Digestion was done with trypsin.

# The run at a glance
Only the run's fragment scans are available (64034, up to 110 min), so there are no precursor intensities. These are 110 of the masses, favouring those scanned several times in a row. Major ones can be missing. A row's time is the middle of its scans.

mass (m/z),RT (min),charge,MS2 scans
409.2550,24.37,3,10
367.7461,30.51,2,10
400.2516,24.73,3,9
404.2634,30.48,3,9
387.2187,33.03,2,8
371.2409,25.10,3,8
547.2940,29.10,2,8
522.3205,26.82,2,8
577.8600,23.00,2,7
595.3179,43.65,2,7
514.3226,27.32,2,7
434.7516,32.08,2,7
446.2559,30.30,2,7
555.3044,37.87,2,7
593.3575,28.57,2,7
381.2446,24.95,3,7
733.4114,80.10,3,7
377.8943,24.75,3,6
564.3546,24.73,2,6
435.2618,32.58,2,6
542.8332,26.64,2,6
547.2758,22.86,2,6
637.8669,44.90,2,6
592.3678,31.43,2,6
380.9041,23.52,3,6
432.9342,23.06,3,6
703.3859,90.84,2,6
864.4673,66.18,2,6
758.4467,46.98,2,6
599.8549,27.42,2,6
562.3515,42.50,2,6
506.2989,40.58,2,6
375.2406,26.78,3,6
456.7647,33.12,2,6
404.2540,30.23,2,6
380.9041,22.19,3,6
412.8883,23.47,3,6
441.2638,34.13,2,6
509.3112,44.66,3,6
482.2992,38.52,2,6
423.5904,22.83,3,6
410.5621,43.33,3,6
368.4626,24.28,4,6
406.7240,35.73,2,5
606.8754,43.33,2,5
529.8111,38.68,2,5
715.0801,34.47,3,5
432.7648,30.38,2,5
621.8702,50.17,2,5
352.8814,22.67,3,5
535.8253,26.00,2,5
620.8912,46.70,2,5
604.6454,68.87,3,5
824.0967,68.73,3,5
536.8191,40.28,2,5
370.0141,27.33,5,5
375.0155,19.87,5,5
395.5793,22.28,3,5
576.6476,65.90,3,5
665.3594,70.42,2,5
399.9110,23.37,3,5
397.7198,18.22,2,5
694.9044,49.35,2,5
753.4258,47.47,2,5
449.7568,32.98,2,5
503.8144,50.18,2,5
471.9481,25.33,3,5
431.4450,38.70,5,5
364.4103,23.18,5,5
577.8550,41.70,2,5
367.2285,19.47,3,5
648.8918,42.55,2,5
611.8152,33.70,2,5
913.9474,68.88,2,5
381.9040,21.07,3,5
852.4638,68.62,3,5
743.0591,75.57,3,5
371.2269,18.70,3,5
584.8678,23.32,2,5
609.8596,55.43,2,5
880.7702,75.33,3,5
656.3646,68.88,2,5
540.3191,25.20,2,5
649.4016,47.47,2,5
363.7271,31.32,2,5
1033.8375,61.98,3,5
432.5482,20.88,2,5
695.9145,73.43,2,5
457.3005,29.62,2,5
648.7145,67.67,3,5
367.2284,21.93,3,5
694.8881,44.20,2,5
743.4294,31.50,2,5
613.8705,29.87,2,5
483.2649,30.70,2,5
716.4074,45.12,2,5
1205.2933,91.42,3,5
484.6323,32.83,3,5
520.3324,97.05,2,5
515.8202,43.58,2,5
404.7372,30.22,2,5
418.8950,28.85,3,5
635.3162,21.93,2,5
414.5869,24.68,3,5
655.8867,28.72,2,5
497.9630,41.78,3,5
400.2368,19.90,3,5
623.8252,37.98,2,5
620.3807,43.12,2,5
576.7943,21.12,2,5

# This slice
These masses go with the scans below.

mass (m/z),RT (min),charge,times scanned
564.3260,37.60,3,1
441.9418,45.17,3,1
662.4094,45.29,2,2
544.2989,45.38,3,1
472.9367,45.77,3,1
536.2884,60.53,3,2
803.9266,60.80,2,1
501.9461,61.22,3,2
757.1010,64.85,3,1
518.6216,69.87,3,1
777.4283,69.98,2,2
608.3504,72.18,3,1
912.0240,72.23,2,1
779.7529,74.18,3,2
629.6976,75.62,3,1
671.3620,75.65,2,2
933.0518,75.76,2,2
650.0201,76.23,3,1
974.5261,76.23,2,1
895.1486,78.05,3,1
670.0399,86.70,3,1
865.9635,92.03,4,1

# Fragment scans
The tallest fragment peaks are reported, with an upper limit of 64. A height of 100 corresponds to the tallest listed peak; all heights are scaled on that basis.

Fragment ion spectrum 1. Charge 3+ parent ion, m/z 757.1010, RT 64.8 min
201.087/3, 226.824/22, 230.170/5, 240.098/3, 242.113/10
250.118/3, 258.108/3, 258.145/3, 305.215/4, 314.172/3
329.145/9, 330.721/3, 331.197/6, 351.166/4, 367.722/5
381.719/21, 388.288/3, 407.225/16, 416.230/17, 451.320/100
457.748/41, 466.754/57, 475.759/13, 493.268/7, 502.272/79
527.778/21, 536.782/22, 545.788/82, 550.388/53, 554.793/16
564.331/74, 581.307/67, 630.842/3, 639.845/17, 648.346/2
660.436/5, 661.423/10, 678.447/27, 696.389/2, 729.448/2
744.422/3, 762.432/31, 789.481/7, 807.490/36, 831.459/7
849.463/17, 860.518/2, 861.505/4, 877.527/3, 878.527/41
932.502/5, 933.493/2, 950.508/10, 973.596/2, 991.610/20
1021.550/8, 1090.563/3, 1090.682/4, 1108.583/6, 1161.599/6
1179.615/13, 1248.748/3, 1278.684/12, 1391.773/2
What each peak is:
451.320 y1 +K(+304.21)
550.388 y2 +V
678.447 y3 +Q
807.490 y4 +E
878.527 y5 +A
991.610 y6 +I
1090.682 y7 +V
1248.748 y9 +SA
564.331 b3 +(+304.21)-STA
762.432 b5 +PT
849.463 b6 +S
950.508 b7 +T
1021.550 b8 +A
1108.583 b9 +S
1179.615 b10 +A
1278.684 b11 +V
1391.773 b12 +I
660.436 y3-H2O
661.423 y3-NH3
789.481 y4-H2O
860.518 y5-H2O
861.505 y5-NH3
973.596 y6-H2O
744.422 b5-H2O
831.459 b6-H2O
932.502 b7-H2O
1090.563 b9-H2O
1161.599 b10-H2O
201.087 internal AE
240.098 internal EQ-H2O
258.108 internal EQ
258.145 internal SAV
314.172 internal IAE
329.145 internal AEQ
305.215 whole tag
Top candidate: (+304.21)-STAPTSTASAVIAEQVK(+304.21)
Posterior probability: 99%

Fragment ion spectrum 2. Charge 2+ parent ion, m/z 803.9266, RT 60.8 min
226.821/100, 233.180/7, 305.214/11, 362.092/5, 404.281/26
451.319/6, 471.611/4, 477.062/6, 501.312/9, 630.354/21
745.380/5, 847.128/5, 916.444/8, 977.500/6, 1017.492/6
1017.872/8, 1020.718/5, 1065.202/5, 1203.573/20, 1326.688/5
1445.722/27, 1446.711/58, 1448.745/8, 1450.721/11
What each peak is:
501.312 y5
630.354 y6 +E
745.380 y7 +D
916.444 y10 +GGG
1017.492 y11 +T
1203.573 y12 +W
404.281 b1 +(+304.21)-V
977.500 b7
305.214 whole tag
Top candidate: (+304.21)-VWTGGGDEAALAR
Posterior probability: 99%

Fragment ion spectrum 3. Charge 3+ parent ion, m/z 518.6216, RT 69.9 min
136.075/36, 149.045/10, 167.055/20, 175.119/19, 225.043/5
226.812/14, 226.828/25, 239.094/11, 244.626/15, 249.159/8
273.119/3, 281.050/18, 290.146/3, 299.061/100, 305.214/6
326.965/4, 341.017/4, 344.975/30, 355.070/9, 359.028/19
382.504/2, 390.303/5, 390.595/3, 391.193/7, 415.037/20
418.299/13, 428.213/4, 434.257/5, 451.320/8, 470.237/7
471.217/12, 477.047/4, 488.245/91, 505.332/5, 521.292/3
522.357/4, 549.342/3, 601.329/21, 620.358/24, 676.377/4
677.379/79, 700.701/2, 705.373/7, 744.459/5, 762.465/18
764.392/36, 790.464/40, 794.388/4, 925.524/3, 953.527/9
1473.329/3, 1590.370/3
What each peak is:
175.119 y1 +R
290.146 y2 +D
391.193 y3 +T
488.245 y4 +P
244.626 y4 2+
601.329 y5 +L
764.392 y6 +Y
418.299 b1 +(+304.21)-L
505.332 b2 +S
620.358 b3 +D
677.379 b4 +G
790.464 b5 +I
953.527 b6 +Y
273.119 y2-NH3
470.237 y4-H2O
471.217 y4-NH3
390.303 a1
762.465 a5
136.075 Imm-Y
305.214 whole tag
Top candidate: (+304.21)-LSDGIYLPTDR
Posterior probability: 99%

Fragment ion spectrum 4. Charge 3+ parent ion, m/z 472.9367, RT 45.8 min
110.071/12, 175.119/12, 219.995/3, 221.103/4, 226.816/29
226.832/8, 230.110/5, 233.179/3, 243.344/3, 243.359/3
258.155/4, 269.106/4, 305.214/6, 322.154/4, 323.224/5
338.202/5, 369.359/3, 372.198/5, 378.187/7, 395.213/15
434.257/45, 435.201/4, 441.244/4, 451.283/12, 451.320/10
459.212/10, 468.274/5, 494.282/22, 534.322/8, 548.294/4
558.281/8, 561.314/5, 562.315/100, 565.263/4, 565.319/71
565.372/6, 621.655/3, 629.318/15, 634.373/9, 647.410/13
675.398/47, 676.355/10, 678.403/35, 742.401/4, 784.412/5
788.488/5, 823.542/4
What each peak is:
175.119 y1 +R
322.154 y2 +M(+15.99)
459.212 y3 +H
230.110 y3 2+
558.281 y4 +V
629.318 y5 +A
742.401 y6 +L
434.257 b1 +(+304.21)-E
562.315 b2 +Q
675.398 b3 +I
788.488 b4 +L
258.155 y2-CH4SO
395.213 y3-CH4SO
494.282 y4-CH4SO
565.319 y5-CH4SO
678.403 y6-CH4SO
534.322 a2
647.410 a3
110.071 Imm-H
305.214 whole tag
Top candidate: (+304.21)-EQILAVHM(+15.99)R
Posterior probability: 99%

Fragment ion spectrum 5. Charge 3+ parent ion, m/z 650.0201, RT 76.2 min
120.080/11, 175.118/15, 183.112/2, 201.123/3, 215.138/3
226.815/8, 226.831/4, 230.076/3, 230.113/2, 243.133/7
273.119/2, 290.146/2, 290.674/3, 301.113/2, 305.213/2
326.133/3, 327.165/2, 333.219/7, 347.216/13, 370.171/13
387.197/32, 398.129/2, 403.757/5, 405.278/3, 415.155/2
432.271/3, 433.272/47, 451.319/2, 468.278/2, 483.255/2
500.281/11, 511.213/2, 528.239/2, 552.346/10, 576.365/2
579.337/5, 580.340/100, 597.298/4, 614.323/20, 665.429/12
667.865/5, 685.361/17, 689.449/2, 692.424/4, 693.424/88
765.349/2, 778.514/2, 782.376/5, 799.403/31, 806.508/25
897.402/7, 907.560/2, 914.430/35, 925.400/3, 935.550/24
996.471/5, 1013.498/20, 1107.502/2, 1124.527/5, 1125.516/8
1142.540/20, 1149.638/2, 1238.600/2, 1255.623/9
What each peak is:
175.118 y1 +R
290.146 y2 +D
387.197 y3 +P
500.281 y4 +L
614.323 y5 +N
685.361 y6 +A
799.403 y7 +N
914.430 y8 +D
1013.498 y9 +V
1142.540 y10 +E
1255.623 y11 +I
433.272 b1 +(+304.21)-Q
580.340 b2 +F
693.424 b3 +I
806.508 b4 +I
935.550 b5 +E
1149.638 b7 +VD
273.119 y2-NH3
370.171 y3-NH3
483.255 y4-NH3
597.298 y5-NH3
782.376 y7-NH3
897.402 y8-NH3
996.471 y9-NH3
1124.527 y10-H2O
1125.516 y10-NH3
1238.600 y11-NH3
405.278 a1
552.346 a2
665.429 a3
778.514 a4
907.560 a5
215.138 internal IE-CO
230.076 internal DN
243.133 internal IE
301.113 internal DNA
415.155 internal DNAN
120.080 Imm-F
305.213 whole tag
Top candidate: (+304.21)-QFIIEVDNANLPDR
Posterior probability: 99%

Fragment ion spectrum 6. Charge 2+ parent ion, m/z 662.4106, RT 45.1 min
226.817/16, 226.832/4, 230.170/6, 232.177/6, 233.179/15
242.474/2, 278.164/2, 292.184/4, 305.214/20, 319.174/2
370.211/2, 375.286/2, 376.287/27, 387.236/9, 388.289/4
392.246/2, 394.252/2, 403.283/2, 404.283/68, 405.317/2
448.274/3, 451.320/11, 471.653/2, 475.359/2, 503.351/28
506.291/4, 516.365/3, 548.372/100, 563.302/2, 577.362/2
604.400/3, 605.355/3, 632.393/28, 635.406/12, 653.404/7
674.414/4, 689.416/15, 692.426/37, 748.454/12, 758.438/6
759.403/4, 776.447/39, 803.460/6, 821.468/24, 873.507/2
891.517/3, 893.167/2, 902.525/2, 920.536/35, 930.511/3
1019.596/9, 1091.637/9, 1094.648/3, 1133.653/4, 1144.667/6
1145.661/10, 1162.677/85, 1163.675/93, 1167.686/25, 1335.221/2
What each peak is:
451.320 y1 +K(+304.21)
548.372 y2 +P
635.406 y3 +S
692.426 y4 +G
821.468 y5 +E
920.536 y6 +V
404.283 b1 +(+304.21)-V
503.351 b2 +V
632.393 b3 +E
689.416 b4 +G
776.447 b5 +S
873.507 b6 +P
674.414 y4-H2O
803.460 y5-H2O
902.525 y6-H2O
758.438 b5-H2O
376.287 a1
475.359 a2
604.400 a3
748.454 a5
653.404 precursor-H2O 2+
305.214 whole tag
Top candidate: (+304.21)-VVEGSPK(+304.21)
Posterior probability: 99%

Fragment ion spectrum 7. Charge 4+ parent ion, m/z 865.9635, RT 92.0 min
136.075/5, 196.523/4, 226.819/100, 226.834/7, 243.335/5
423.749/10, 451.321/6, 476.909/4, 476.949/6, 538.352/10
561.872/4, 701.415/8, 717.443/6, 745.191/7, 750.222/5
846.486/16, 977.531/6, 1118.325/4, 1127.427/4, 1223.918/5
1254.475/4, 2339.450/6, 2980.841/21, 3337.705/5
What each peak is:
451.321 y1 +K(+304.21)
538.352 y2 +S
701.415 y3 +Y
717.443 b4
846.486 b5 +E
977.531 b6 +M
136.075 Imm-Y
Top candidate: (+304.21)-GLIEEMASAYEDPK(+304.21)EVIEFYSK(+304.21)
Posterior probability: 90%

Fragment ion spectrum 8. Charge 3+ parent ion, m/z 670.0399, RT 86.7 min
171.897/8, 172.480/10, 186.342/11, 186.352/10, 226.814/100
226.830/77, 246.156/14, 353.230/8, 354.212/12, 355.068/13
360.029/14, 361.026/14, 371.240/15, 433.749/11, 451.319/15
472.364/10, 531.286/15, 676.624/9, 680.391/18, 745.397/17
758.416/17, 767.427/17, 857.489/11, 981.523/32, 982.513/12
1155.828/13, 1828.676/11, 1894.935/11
What each peak is:
246.156 y2 +AR
531.286 y5 +GID
758.416 y7 +NL
857.489 y8 +V
680.391 b3 +(+304.21)-FVE
767.427 b4 +S
981.523 b6 +VD
Top candidate: (+304.21)-FVESVDVAVNLGIDAR
Posterior probability: 90%

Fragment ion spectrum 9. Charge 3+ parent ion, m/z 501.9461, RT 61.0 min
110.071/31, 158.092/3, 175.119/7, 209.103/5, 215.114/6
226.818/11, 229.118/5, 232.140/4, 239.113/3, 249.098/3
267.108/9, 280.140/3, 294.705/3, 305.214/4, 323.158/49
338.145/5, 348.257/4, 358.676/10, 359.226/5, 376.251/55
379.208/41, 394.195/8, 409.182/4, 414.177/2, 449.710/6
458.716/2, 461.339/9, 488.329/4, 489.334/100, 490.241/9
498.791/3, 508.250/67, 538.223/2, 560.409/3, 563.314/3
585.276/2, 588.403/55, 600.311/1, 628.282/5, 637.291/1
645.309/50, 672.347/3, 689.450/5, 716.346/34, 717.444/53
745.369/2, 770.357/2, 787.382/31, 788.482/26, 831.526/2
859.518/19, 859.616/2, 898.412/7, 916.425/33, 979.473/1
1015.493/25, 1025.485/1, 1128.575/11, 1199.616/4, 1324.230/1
What each peak is:
175.119 y1 +R
232.140 y2 +G
379.208 y3 +F
508.250 y4 +E
645.309 y5 +H
323.158 y5 2+
716.346 y6 +A
358.676 y6 2+
787.382 y7 +A
394.195 y7 2+
916.425 y8 +E
458.716 y8 2+
1015.493 y9 +V
1128.575 y10 +I
376.251 b1 +(+304.21)-A
489.334 b2 +I
588.403 b3 +V
717.444 b4 +E
788.482 b5 +A
859.518 b6 +A
498.791 b7 2+ +H
563.314 b8 2+ +E
158.092 y1-NH3
215.114 y2-NH3
490.241 y4-H2O
628.282 y5-NH3
770.357 y7-NH3
898.412 y8-H2O
449.710 y8-H2O 2+
348.257 a1
461.339 a2
560.409 a3
689.450 a4
831.526 a6
209.103 internal AH
229.118 internal VE
239.113 internal HE-CO
249.098 internal HE-H2O
267.108 internal HE
280.140 internal AAH
338.145 internal AHE
409.182 internal EAAH
414.177 internal HEF
110.071 Imm-H
305.214 whole tag
Top candidate: (+304.21)-AIVEAAHEFGR
Posterior probability: 99%

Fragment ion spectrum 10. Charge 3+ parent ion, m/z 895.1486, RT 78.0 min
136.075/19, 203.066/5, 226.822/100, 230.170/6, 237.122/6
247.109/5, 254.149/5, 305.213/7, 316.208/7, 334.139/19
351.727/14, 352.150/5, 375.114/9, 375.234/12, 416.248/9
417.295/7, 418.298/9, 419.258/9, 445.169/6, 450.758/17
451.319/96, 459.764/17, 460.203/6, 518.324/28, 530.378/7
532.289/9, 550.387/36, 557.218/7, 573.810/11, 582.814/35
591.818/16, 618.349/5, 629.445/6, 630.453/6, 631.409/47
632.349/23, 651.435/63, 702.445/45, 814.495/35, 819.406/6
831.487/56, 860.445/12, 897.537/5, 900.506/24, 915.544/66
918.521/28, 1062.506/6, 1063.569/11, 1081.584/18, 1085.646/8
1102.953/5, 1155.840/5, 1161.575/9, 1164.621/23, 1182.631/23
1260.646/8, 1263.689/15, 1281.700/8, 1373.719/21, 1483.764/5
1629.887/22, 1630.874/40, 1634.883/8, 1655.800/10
What each peak is:
451.319 y1 +K(+304.21)
550.387 y2 +V
651.435 y3 +T
814.495 y4 +Y
915.544 y5 +T
1085.646 y7 +GI
419.258 b1 +(+304.21)-N
518.324 b2 +V
631.409 b3 +L
702.445 b4 +A
831.487 b5 +E
918.521 b6 +S
1081.584 b7 +Y
1182.631 b8 +T
1281.700 b9 +V
1483.764 b11 +SD
1655.800 b13 +DG
897.537 y5-H2O
900.506 b6-H2O
1063.569 b7-H2O
1164.621 b8-H2O
1263.689 b9-H2O
203.066 internal SD
334.139 internal SYT-H2O
352.150 internal SYT
375.114 internal SDDG
136.075 Imm-Y
305.213 whole tag
Top candidate: (+304.21)-NVLAESYTVSDDGITYTVK(+304.21)
Posterior probability: 99%
Likely co-fragmented peptide: (+304.21)-IIVVSDEVAADTVR (2+), giving y3 375.234, b3 630.453, y8 860.445, y10 1062.506, y11 1161.575, y12 1260.646, y13 1373.719

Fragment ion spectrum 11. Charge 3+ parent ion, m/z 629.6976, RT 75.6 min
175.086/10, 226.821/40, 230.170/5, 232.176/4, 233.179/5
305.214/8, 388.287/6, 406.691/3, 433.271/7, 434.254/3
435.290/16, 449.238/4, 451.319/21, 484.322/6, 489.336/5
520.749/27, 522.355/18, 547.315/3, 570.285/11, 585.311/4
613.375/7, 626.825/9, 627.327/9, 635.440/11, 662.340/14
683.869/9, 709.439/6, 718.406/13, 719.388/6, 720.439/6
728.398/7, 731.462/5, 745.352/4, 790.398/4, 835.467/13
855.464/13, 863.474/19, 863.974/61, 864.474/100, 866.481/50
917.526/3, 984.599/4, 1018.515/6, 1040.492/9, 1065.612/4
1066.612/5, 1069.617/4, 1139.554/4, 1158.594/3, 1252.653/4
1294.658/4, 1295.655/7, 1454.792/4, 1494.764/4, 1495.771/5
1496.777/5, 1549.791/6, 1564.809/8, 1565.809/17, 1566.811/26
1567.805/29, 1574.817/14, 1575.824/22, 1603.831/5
What each peak is:
451.319 y1 +K(+304.21)
522.355 y2 +A
635.440 y3 +L
984.599 y6 +D(+21.98)VL
613.375 y8 2+ +QI
433.271 b1 +(+304.21)-Q
547.315 b2 +N
662.340 b3 +D
790.398 b4 +Q
1040.492 b6 +ID(+21.98)
1139.554 b7 +V
1252.653 b8 +L
305.214 whole tag
Top candidate: (+304.21)-QNDQIDVLLAK(+304.21) + a sodium ion in place of a proton (+21.982 Da) (site open)
Posterior probability: 90%

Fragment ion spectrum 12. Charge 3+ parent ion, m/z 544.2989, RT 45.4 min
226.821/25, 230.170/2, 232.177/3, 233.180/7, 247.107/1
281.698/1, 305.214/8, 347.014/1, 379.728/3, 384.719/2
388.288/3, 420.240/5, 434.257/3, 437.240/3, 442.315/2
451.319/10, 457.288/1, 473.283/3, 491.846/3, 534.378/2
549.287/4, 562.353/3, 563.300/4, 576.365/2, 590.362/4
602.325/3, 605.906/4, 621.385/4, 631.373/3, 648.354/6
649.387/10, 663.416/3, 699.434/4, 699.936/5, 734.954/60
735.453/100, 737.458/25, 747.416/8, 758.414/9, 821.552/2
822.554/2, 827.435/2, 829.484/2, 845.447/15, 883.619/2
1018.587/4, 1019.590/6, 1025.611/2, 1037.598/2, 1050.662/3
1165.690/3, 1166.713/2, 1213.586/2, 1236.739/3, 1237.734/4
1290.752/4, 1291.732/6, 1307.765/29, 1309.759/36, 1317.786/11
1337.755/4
What each peak is:
473.283 y4
602.325 y5 +E
758.414 y7 +GV
845.447 y8 +S
1213.586 y12
562.353 b3 +(+304.21)-LGS
649.387 b4 +S
437.240 b6 2+ +HS
827.435 y8-H2O
631.373 b4-H2O
384.719 b5-H2O 2+
621.385 a4
305.214 whole tag
Top candidate: (+304.21)-LGSSHSGVENALR
Posterior probability: 90%

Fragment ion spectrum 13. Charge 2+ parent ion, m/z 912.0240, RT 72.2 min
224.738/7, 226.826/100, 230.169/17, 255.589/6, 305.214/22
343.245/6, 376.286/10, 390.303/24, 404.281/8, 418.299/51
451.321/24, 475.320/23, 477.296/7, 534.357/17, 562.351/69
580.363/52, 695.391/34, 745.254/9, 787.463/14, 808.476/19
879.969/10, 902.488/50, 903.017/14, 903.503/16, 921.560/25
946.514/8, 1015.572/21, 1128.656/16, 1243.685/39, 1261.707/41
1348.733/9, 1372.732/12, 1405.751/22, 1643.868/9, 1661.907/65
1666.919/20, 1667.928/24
What each peak is:
451.321 y1 +K(+304.21)
580.363 y2 +E
695.391 y3 +D
808.476 y4 +I
921.560 y5 +L
1261.707 y8 +PQD
1348.733 y9 +S
1405.751 y10 +G
418.299 b1 +(+304.21)-L
475.320 b2 +G
562.351 b3 +S
787.463 b5 +PQ
902.488 b6 +D
1015.572 b7 +L
1128.656 b8 +I
1243.685 b9 +D
1372.732 b10 +E
390.303 a1
534.357 a3
903.017 precursor-H2O 2+
903.503 precursor-NH3 2+
305.214 whole tag
Top candidate: (+304.21)-LGSPQDLIDEK(+304.21)
Posterior probability: 99%

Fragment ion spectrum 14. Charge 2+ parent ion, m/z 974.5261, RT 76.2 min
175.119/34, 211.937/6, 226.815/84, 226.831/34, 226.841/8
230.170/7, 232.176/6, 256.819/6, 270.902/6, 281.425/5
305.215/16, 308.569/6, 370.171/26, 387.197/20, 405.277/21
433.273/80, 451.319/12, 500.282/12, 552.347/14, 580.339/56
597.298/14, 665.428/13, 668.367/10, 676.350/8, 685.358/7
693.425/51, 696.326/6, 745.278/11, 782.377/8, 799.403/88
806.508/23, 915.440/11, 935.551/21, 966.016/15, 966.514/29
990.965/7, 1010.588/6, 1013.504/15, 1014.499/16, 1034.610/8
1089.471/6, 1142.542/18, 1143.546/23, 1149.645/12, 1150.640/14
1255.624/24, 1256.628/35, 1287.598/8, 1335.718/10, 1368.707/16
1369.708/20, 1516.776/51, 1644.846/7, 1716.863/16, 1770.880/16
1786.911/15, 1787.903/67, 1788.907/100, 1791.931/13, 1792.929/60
The same neutral mass as scan 5, in a different charge state and at about the same time. The peaks in common include that scan's y1, y3, y4, y6, y7, y9, y10 and y11.
What each peak is:
175.119 y1 +R
387.197 y3 +PD
500.282 y4 +L
685.358 y6 +AN
799.403 y7 +N
1013.504 y9 +VD
1142.542 y10 +E
1255.624 y11 +I
1368.707 y12 +I
433.273 b1 +(+304.21)-Q
580.339 b2 +F
693.425 b3 +I
806.508 b4 +I
935.551 b5 +E
1034.610 b6 +V
1149.645 b7 +D
370.171 y3-NH3
597.298 y5-NH3
782.377 y7-NH3
676.350 y12-NH3 2+
405.277 a1
552.347 a2
665.428 a3
966.016 precursor-NH3 2+
305.215 whole tag
966.514 precursor-NH3 2+ iso1
1014.499 y9 iso1
1143.546 y10 iso1
1150.640 b7 iso1
1256.628 y11 iso1
1369.708 y12 iso1
Top candidate: (+304.21)-QFIIEVDNANLPDR
Posterior probability: 99%

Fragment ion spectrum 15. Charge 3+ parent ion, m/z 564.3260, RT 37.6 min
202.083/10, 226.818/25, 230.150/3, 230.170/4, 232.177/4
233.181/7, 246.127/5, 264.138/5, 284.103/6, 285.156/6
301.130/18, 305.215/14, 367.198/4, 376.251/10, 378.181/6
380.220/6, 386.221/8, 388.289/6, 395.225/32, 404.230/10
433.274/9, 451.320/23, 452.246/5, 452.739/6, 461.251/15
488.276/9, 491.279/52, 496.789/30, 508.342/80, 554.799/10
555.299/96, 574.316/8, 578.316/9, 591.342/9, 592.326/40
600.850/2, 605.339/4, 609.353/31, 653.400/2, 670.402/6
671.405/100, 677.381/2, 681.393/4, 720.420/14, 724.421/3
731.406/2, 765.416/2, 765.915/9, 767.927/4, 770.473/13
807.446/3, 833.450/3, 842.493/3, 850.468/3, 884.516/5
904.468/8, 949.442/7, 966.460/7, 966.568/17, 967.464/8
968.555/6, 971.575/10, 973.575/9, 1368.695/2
What each peak is:
451.320 y1 +K(+304.21)
508.342 y2 +G
671.405 y3 +Y
770.473 y4 +V
884.516 y5 +N
720.420 b4
807.446 b5 +S
404.230 b5 2+
461.251 b6 2+ +N
395.225 b5-H2O 2+
904.468 b6-NH3
452.246 b6-H2O 2+
452.739 b6-NH3 2+
202.083 internal SN
305.215 whole tag
Top candidate: ADTK(+304.21)SNVYGK(+304.21)
Posterior probability: 99%

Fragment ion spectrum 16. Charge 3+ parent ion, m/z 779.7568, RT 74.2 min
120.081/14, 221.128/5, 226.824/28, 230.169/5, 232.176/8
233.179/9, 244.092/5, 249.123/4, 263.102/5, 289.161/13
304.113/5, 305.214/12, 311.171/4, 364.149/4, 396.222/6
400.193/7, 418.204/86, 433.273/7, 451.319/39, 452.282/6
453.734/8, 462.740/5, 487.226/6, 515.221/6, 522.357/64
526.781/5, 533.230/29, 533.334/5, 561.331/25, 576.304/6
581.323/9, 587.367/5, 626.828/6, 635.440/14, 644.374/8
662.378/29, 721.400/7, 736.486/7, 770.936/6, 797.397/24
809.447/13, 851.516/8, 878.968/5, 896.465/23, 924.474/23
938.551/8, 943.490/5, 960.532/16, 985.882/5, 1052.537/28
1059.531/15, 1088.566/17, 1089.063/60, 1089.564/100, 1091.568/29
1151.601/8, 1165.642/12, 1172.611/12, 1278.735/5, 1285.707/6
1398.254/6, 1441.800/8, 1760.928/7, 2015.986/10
What each peak is:
451.319 y1 +K(+304.21)
522.357 y2 +A
635.440 y3 +I
736.486 y4 +T
851.516 y5 +D
938.551 y6 +S
433.273 b1 +(+304.21)-Q
561.331 b3 +GA
662.378 b4 +T
809.447 b5 +F
924.474 b6 +D
1052.537 b7 +Q
1151.601 b8 +V
644.374 b4-H2O
533.334 a3
304.113 internal SDT
364.149 internal TFD
120.081 Imm-F
305.214 whole tag
Top candidate: (+304.21)-QGATFDQVTFSDTIAK(+304.21)
Posterior probability: 99%
Likely co-fragmented peptide: (+304.21)-FESEVYILSK(+304.21)DEGGR (3+), giving y3 289.161, y4 418.204, y5 533.230, b2 581.323, b4 797.397, b5 896.465, b6 1059.531, y8 1165.642, b7 1172.611, y9 1278.735, b8 1285.707, y10 1441.800

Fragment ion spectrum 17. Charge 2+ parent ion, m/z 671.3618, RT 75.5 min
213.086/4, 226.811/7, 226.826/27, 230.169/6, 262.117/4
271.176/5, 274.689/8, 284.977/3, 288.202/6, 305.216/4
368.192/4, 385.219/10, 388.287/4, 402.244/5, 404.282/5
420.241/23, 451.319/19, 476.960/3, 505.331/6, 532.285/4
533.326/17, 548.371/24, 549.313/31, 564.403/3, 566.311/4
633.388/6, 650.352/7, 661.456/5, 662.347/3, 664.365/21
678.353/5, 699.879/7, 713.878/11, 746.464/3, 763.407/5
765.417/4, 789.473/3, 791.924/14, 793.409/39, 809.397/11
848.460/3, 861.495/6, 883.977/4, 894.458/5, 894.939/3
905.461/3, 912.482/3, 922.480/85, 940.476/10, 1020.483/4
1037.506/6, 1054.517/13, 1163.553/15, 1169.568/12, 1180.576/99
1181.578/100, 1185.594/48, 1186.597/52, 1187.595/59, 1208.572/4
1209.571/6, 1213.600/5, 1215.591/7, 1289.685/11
What each peak is:
288.202 y2 +LR
402.244 y3 +N
549.313 y4 +F
678.353 y5 +E
809.397 y6 +M
922.480 y7 +I
420.241 b1 +(+304.21)-D
533.326 b2 +I
664.365 b3 +M
793.409 b4 +E
940.476 b5 +F
1054.517 b6 +N
271.176 y2-NH3
385.219 y3-NH3
532.285 y4-NH3
905.461 y7-NH3
505.331 a2
765.417 a4
912.482 a5
305.216 whole tag
Top candidate: (+304.21)-DIMEFNLR
Posterior probability: 99%
Likely co-fragmented peptide: (+304.21)-VTQLDEELGHVGLAQPGSPK(+304.21) (4+), giving y1 451.319, y2 548.371, b3 633.388, y5 789.473, b5 861.495, b9 1289.685

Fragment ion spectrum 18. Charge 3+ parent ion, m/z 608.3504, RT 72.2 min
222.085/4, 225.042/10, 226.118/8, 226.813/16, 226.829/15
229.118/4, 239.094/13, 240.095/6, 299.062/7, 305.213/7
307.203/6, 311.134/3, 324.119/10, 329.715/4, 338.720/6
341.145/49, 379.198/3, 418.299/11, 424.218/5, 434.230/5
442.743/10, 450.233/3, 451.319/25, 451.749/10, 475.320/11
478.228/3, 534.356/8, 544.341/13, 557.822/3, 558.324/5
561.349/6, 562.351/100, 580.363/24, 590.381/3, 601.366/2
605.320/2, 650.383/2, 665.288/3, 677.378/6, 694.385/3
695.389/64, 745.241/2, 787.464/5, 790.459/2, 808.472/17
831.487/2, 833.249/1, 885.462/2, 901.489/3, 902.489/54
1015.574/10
The same neutral mass as scan 13, in a different charge state and at about the same time. Recurring here: that scan's b3, b5, b6, b7, y1, y2, y3 and y4.
What each peak is:
451.319 y1 +K(+304.21)
580.363 y2 +E
695.389 y3 +D
808.472 y4 +I
418.299 b1 +(+304.21)-L
475.320 b2 +G
562.351 b3 +S
787.464 b5 +PQ
902.489 b6 +D
1015.574 b7 +L
677.378 y3-H2O
790.459 y4-H2O
544.341 b3-H2O
885.462 b6-NH3
534.356 a3
226.118 internal PQ
229.118 internal DL
341.145 internal PQD
305.213 whole tag
Top candidate: (+304.21)-LGSPQDLIDEK(+304.21)
Posterior probability: 99%

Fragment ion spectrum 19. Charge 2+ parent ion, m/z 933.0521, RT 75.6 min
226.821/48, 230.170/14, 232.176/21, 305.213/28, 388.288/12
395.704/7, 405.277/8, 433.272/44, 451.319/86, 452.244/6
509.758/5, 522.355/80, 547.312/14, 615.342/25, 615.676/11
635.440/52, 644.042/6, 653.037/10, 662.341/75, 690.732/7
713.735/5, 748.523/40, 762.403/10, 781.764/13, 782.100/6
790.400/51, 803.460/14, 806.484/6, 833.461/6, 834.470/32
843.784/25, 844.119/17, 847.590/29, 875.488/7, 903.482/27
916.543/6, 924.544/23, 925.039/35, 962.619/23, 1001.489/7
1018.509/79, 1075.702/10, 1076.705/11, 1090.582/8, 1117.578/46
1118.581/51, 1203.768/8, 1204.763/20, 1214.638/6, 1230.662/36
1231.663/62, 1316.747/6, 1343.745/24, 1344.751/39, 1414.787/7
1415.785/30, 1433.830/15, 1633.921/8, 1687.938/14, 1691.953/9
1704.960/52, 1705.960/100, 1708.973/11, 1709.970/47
Against scan 11, this peptide measures about 21.98 Da lighter. Recurring here: that scan's b1, b2, b3, b4, y1, y2 and y3. Shifted by that mass: that scan's b6 to 1018.509, b7 to 1117.578, b8 to 1230.662, y6 to 962.619.
What each peak is:
451.319 y1 +K(+304.21)
522.355 y2 +A
635.440 y3 +L
748.523 y4 +L
847.590 y5 +V
962.619 y6 +D
1075.702 y7 +I
1203.768 y8 +Q
433.272 b1 +(+304.21)-Q
547.312 b2 +N
662.341 b3 +D
790.400 b4 +Q
903.482 b5 +I
1018.509 b6 +D
1117.578 b7 +V
1230.662 b8 +L
1343.745 b9 +L
1414.787 b10 +A
1001.489 b6-NH3
405.277 a1
762.403 a4
875.488 a5
924.544 precursor-NH3 2+
305.213 whole tag
925.039 precursor-NH3 2+ iso1
1076.705 y7 iso1
1118.581 b7 iso1
Top candidate: (+304.21)-QNDQIDVLLAK(+304.21)
Posterior probability: 99%

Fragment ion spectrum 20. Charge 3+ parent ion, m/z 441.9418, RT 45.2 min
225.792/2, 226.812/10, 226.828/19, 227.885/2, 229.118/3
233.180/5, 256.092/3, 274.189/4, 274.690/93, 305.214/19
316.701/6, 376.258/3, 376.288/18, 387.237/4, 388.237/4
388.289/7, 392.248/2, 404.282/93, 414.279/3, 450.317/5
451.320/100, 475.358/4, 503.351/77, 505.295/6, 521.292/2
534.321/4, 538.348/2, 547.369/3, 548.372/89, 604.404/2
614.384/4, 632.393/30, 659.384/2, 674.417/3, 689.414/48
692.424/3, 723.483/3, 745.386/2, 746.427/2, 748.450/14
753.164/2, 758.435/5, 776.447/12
Same neutral mass as scan 6, at another charge and at about the same time. The peaks in common include scan 6's b1, b2, b3, b4, b5, y1, y2 and y4.
What each peak is:
451.320 y1 +K(+304.21)
548.372 y2 +P
274.690 y2 2+
692.424 y4 +GS
404.282 b1 +(+304.21)-V
503.351 b2 +V
632.393 b3 +E
689.414 b4 +G
776.447 b5 +S
674.417 y4-H2O
614.384 b3-H2O
758.435 b5-H2O
376.288 a1
475.358 a2
604.404 a3
748.450 a5
229.118 internal VE
305.214 whole tag
Top candidate: (+304.21)-VVEGSPK(+304.21)
Posterior probability: 99%

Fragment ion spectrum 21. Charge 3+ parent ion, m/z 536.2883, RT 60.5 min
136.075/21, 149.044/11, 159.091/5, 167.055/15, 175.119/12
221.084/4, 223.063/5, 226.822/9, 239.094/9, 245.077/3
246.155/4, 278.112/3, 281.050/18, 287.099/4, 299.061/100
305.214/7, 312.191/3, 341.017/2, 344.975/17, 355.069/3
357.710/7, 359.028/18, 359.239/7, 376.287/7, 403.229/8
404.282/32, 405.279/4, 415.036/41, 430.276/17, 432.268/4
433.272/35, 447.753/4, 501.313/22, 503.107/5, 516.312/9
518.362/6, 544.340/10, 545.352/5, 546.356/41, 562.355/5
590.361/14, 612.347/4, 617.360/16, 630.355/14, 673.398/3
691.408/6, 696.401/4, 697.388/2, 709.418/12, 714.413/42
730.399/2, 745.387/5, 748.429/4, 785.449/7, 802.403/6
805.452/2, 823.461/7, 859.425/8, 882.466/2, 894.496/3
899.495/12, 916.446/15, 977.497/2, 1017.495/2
Same neutral mass as scan 2, in a different charge state and at about the same time. The peaks in common include that scan's b1, b7, y5, y6, y7, y10 and y11.
What each peak is:
175.119 y1 +R
246.155 y2 +A
359.239 y3 +L
430.276 y4 +A
501.313 y5 +A
630.355 y6 +E
745.387 y7 +D
802.403 y8 +G
859.425 y9 +G
916.446 y10 +G
1017.495 y11 +T
404.282 b1 +(+304.21)-V
590.361 b2 +W
691.408 b3 +T
748.429 b4 +G
805.452 b5 +G
977.497 b7 +GD
612.347 y6-H2O
673.398 b3-H2O
376.287 a1
287.099 internal GGGD
159.091 Imm-W
305.214 whole tag
Top candidate: (+304.21)-VWTGGGDEAALAR
Posterior probability: 99%
Likely co-fragmented peptide: (+304.21)-QLYNAPTIVER (3+), giving y3 403.229, y4 516.312, b2 546.356, y5 617.360, b3 709.418, y6 714.413, y7 785.449, b4 823.461, b5 894.496, y8 899.495

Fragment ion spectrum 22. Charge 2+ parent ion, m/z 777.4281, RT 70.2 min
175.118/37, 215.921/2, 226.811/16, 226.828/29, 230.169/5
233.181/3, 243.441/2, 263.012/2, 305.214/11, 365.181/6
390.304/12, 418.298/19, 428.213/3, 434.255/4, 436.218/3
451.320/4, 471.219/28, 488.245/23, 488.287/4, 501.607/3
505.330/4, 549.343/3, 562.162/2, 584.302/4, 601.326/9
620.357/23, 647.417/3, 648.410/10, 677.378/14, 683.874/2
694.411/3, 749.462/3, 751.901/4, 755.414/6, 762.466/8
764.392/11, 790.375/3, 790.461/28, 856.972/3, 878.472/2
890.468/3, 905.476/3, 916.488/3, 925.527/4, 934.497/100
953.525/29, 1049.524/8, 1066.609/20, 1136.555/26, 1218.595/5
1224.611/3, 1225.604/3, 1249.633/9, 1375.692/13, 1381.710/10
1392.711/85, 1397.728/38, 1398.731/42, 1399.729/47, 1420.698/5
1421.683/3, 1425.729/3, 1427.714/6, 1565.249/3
The same neutral mass as scan 3, in a different charge state and at about the same time. Shared peaks include that scan's b3, b4, b5, b6, y1, y4, y5 and y6.
What each peak is:
175.118 y1 +R
488.245 y4 +PTD
601.326 y5 +L
764.392 y6 +Y
934.497 y8 +GI
1049.524 y9 +D
1136.555 y10 +S
418.298 b1 +(+304.21)-L
505.330 b2 +S
620.357 b3 +D
677.378 b4 +G
790.461 b5 +I
953.525 b6 +Y
1066.609 b7 +L
471.219 y4-NH3
584.302 y5-NH3
916.488 y8-H2O
390.304 a1
762.466 a5
925.527 a6
305.214 whole tag
Top candidate: (+304.21)-LSDGIYLPTDR
Posterior probability: 99%

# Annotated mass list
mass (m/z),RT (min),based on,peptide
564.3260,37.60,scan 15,ADTK(+304.21)SNVYGK(+304.21)
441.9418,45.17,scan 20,(+304.21)-VVEGSPK(+304.21)
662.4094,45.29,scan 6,(+304.21)-VVEGSPK(+304.21)
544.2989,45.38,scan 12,(+304.21)-LGSSHSGVENALR
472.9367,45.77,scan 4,(+304.21)-EQILAVHM(+15.99)R
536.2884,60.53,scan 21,(+304.21)-VWTGGGDEAALAR
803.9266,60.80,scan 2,(+304.21)-VWTGGGDEAALAR
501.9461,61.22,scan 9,(+304.21)-AIVEAAHEFGR
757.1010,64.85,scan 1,(+304.21)-STAPTSTASAVIAEQVK(+304.21)
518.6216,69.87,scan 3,(+304.21)-LSDGIYLPTDR
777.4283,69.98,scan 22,(+304.21)-LSDGIYLPTDR
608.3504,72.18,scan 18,(+304.21)-LGSPQDLIDEK(+304.21)
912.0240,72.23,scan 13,(+304.21)-LGSPQDLIDEK(+304.21)
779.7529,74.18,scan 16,(+304.21)-QGATFDQVTFSDTIAK(+304.21)
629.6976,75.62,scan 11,(+304.21)-QNDQIDVLLAK(+304.21) + a sodium ion in place of a proton (+21.982 Da) (site open)
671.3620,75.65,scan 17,(+304.21)-DIMEFNLR
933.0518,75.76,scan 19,(+304.21)-QNDQIDVLLAK(+304.21)
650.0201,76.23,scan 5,(+304.21)-QFIIEVDNANLPDR
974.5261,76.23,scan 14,(+304.21)-QFIIEVDNANLPDR
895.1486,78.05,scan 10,(+304.21)-NVLAESYTVSDDGITYTVK(+304.21)
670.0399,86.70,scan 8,(+304.21)-FVESVDVAVNLGIDAR
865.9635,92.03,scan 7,(+304.21)-GLIEEMASAYEDPK(+304.21)EVIEFYSK(+304.21)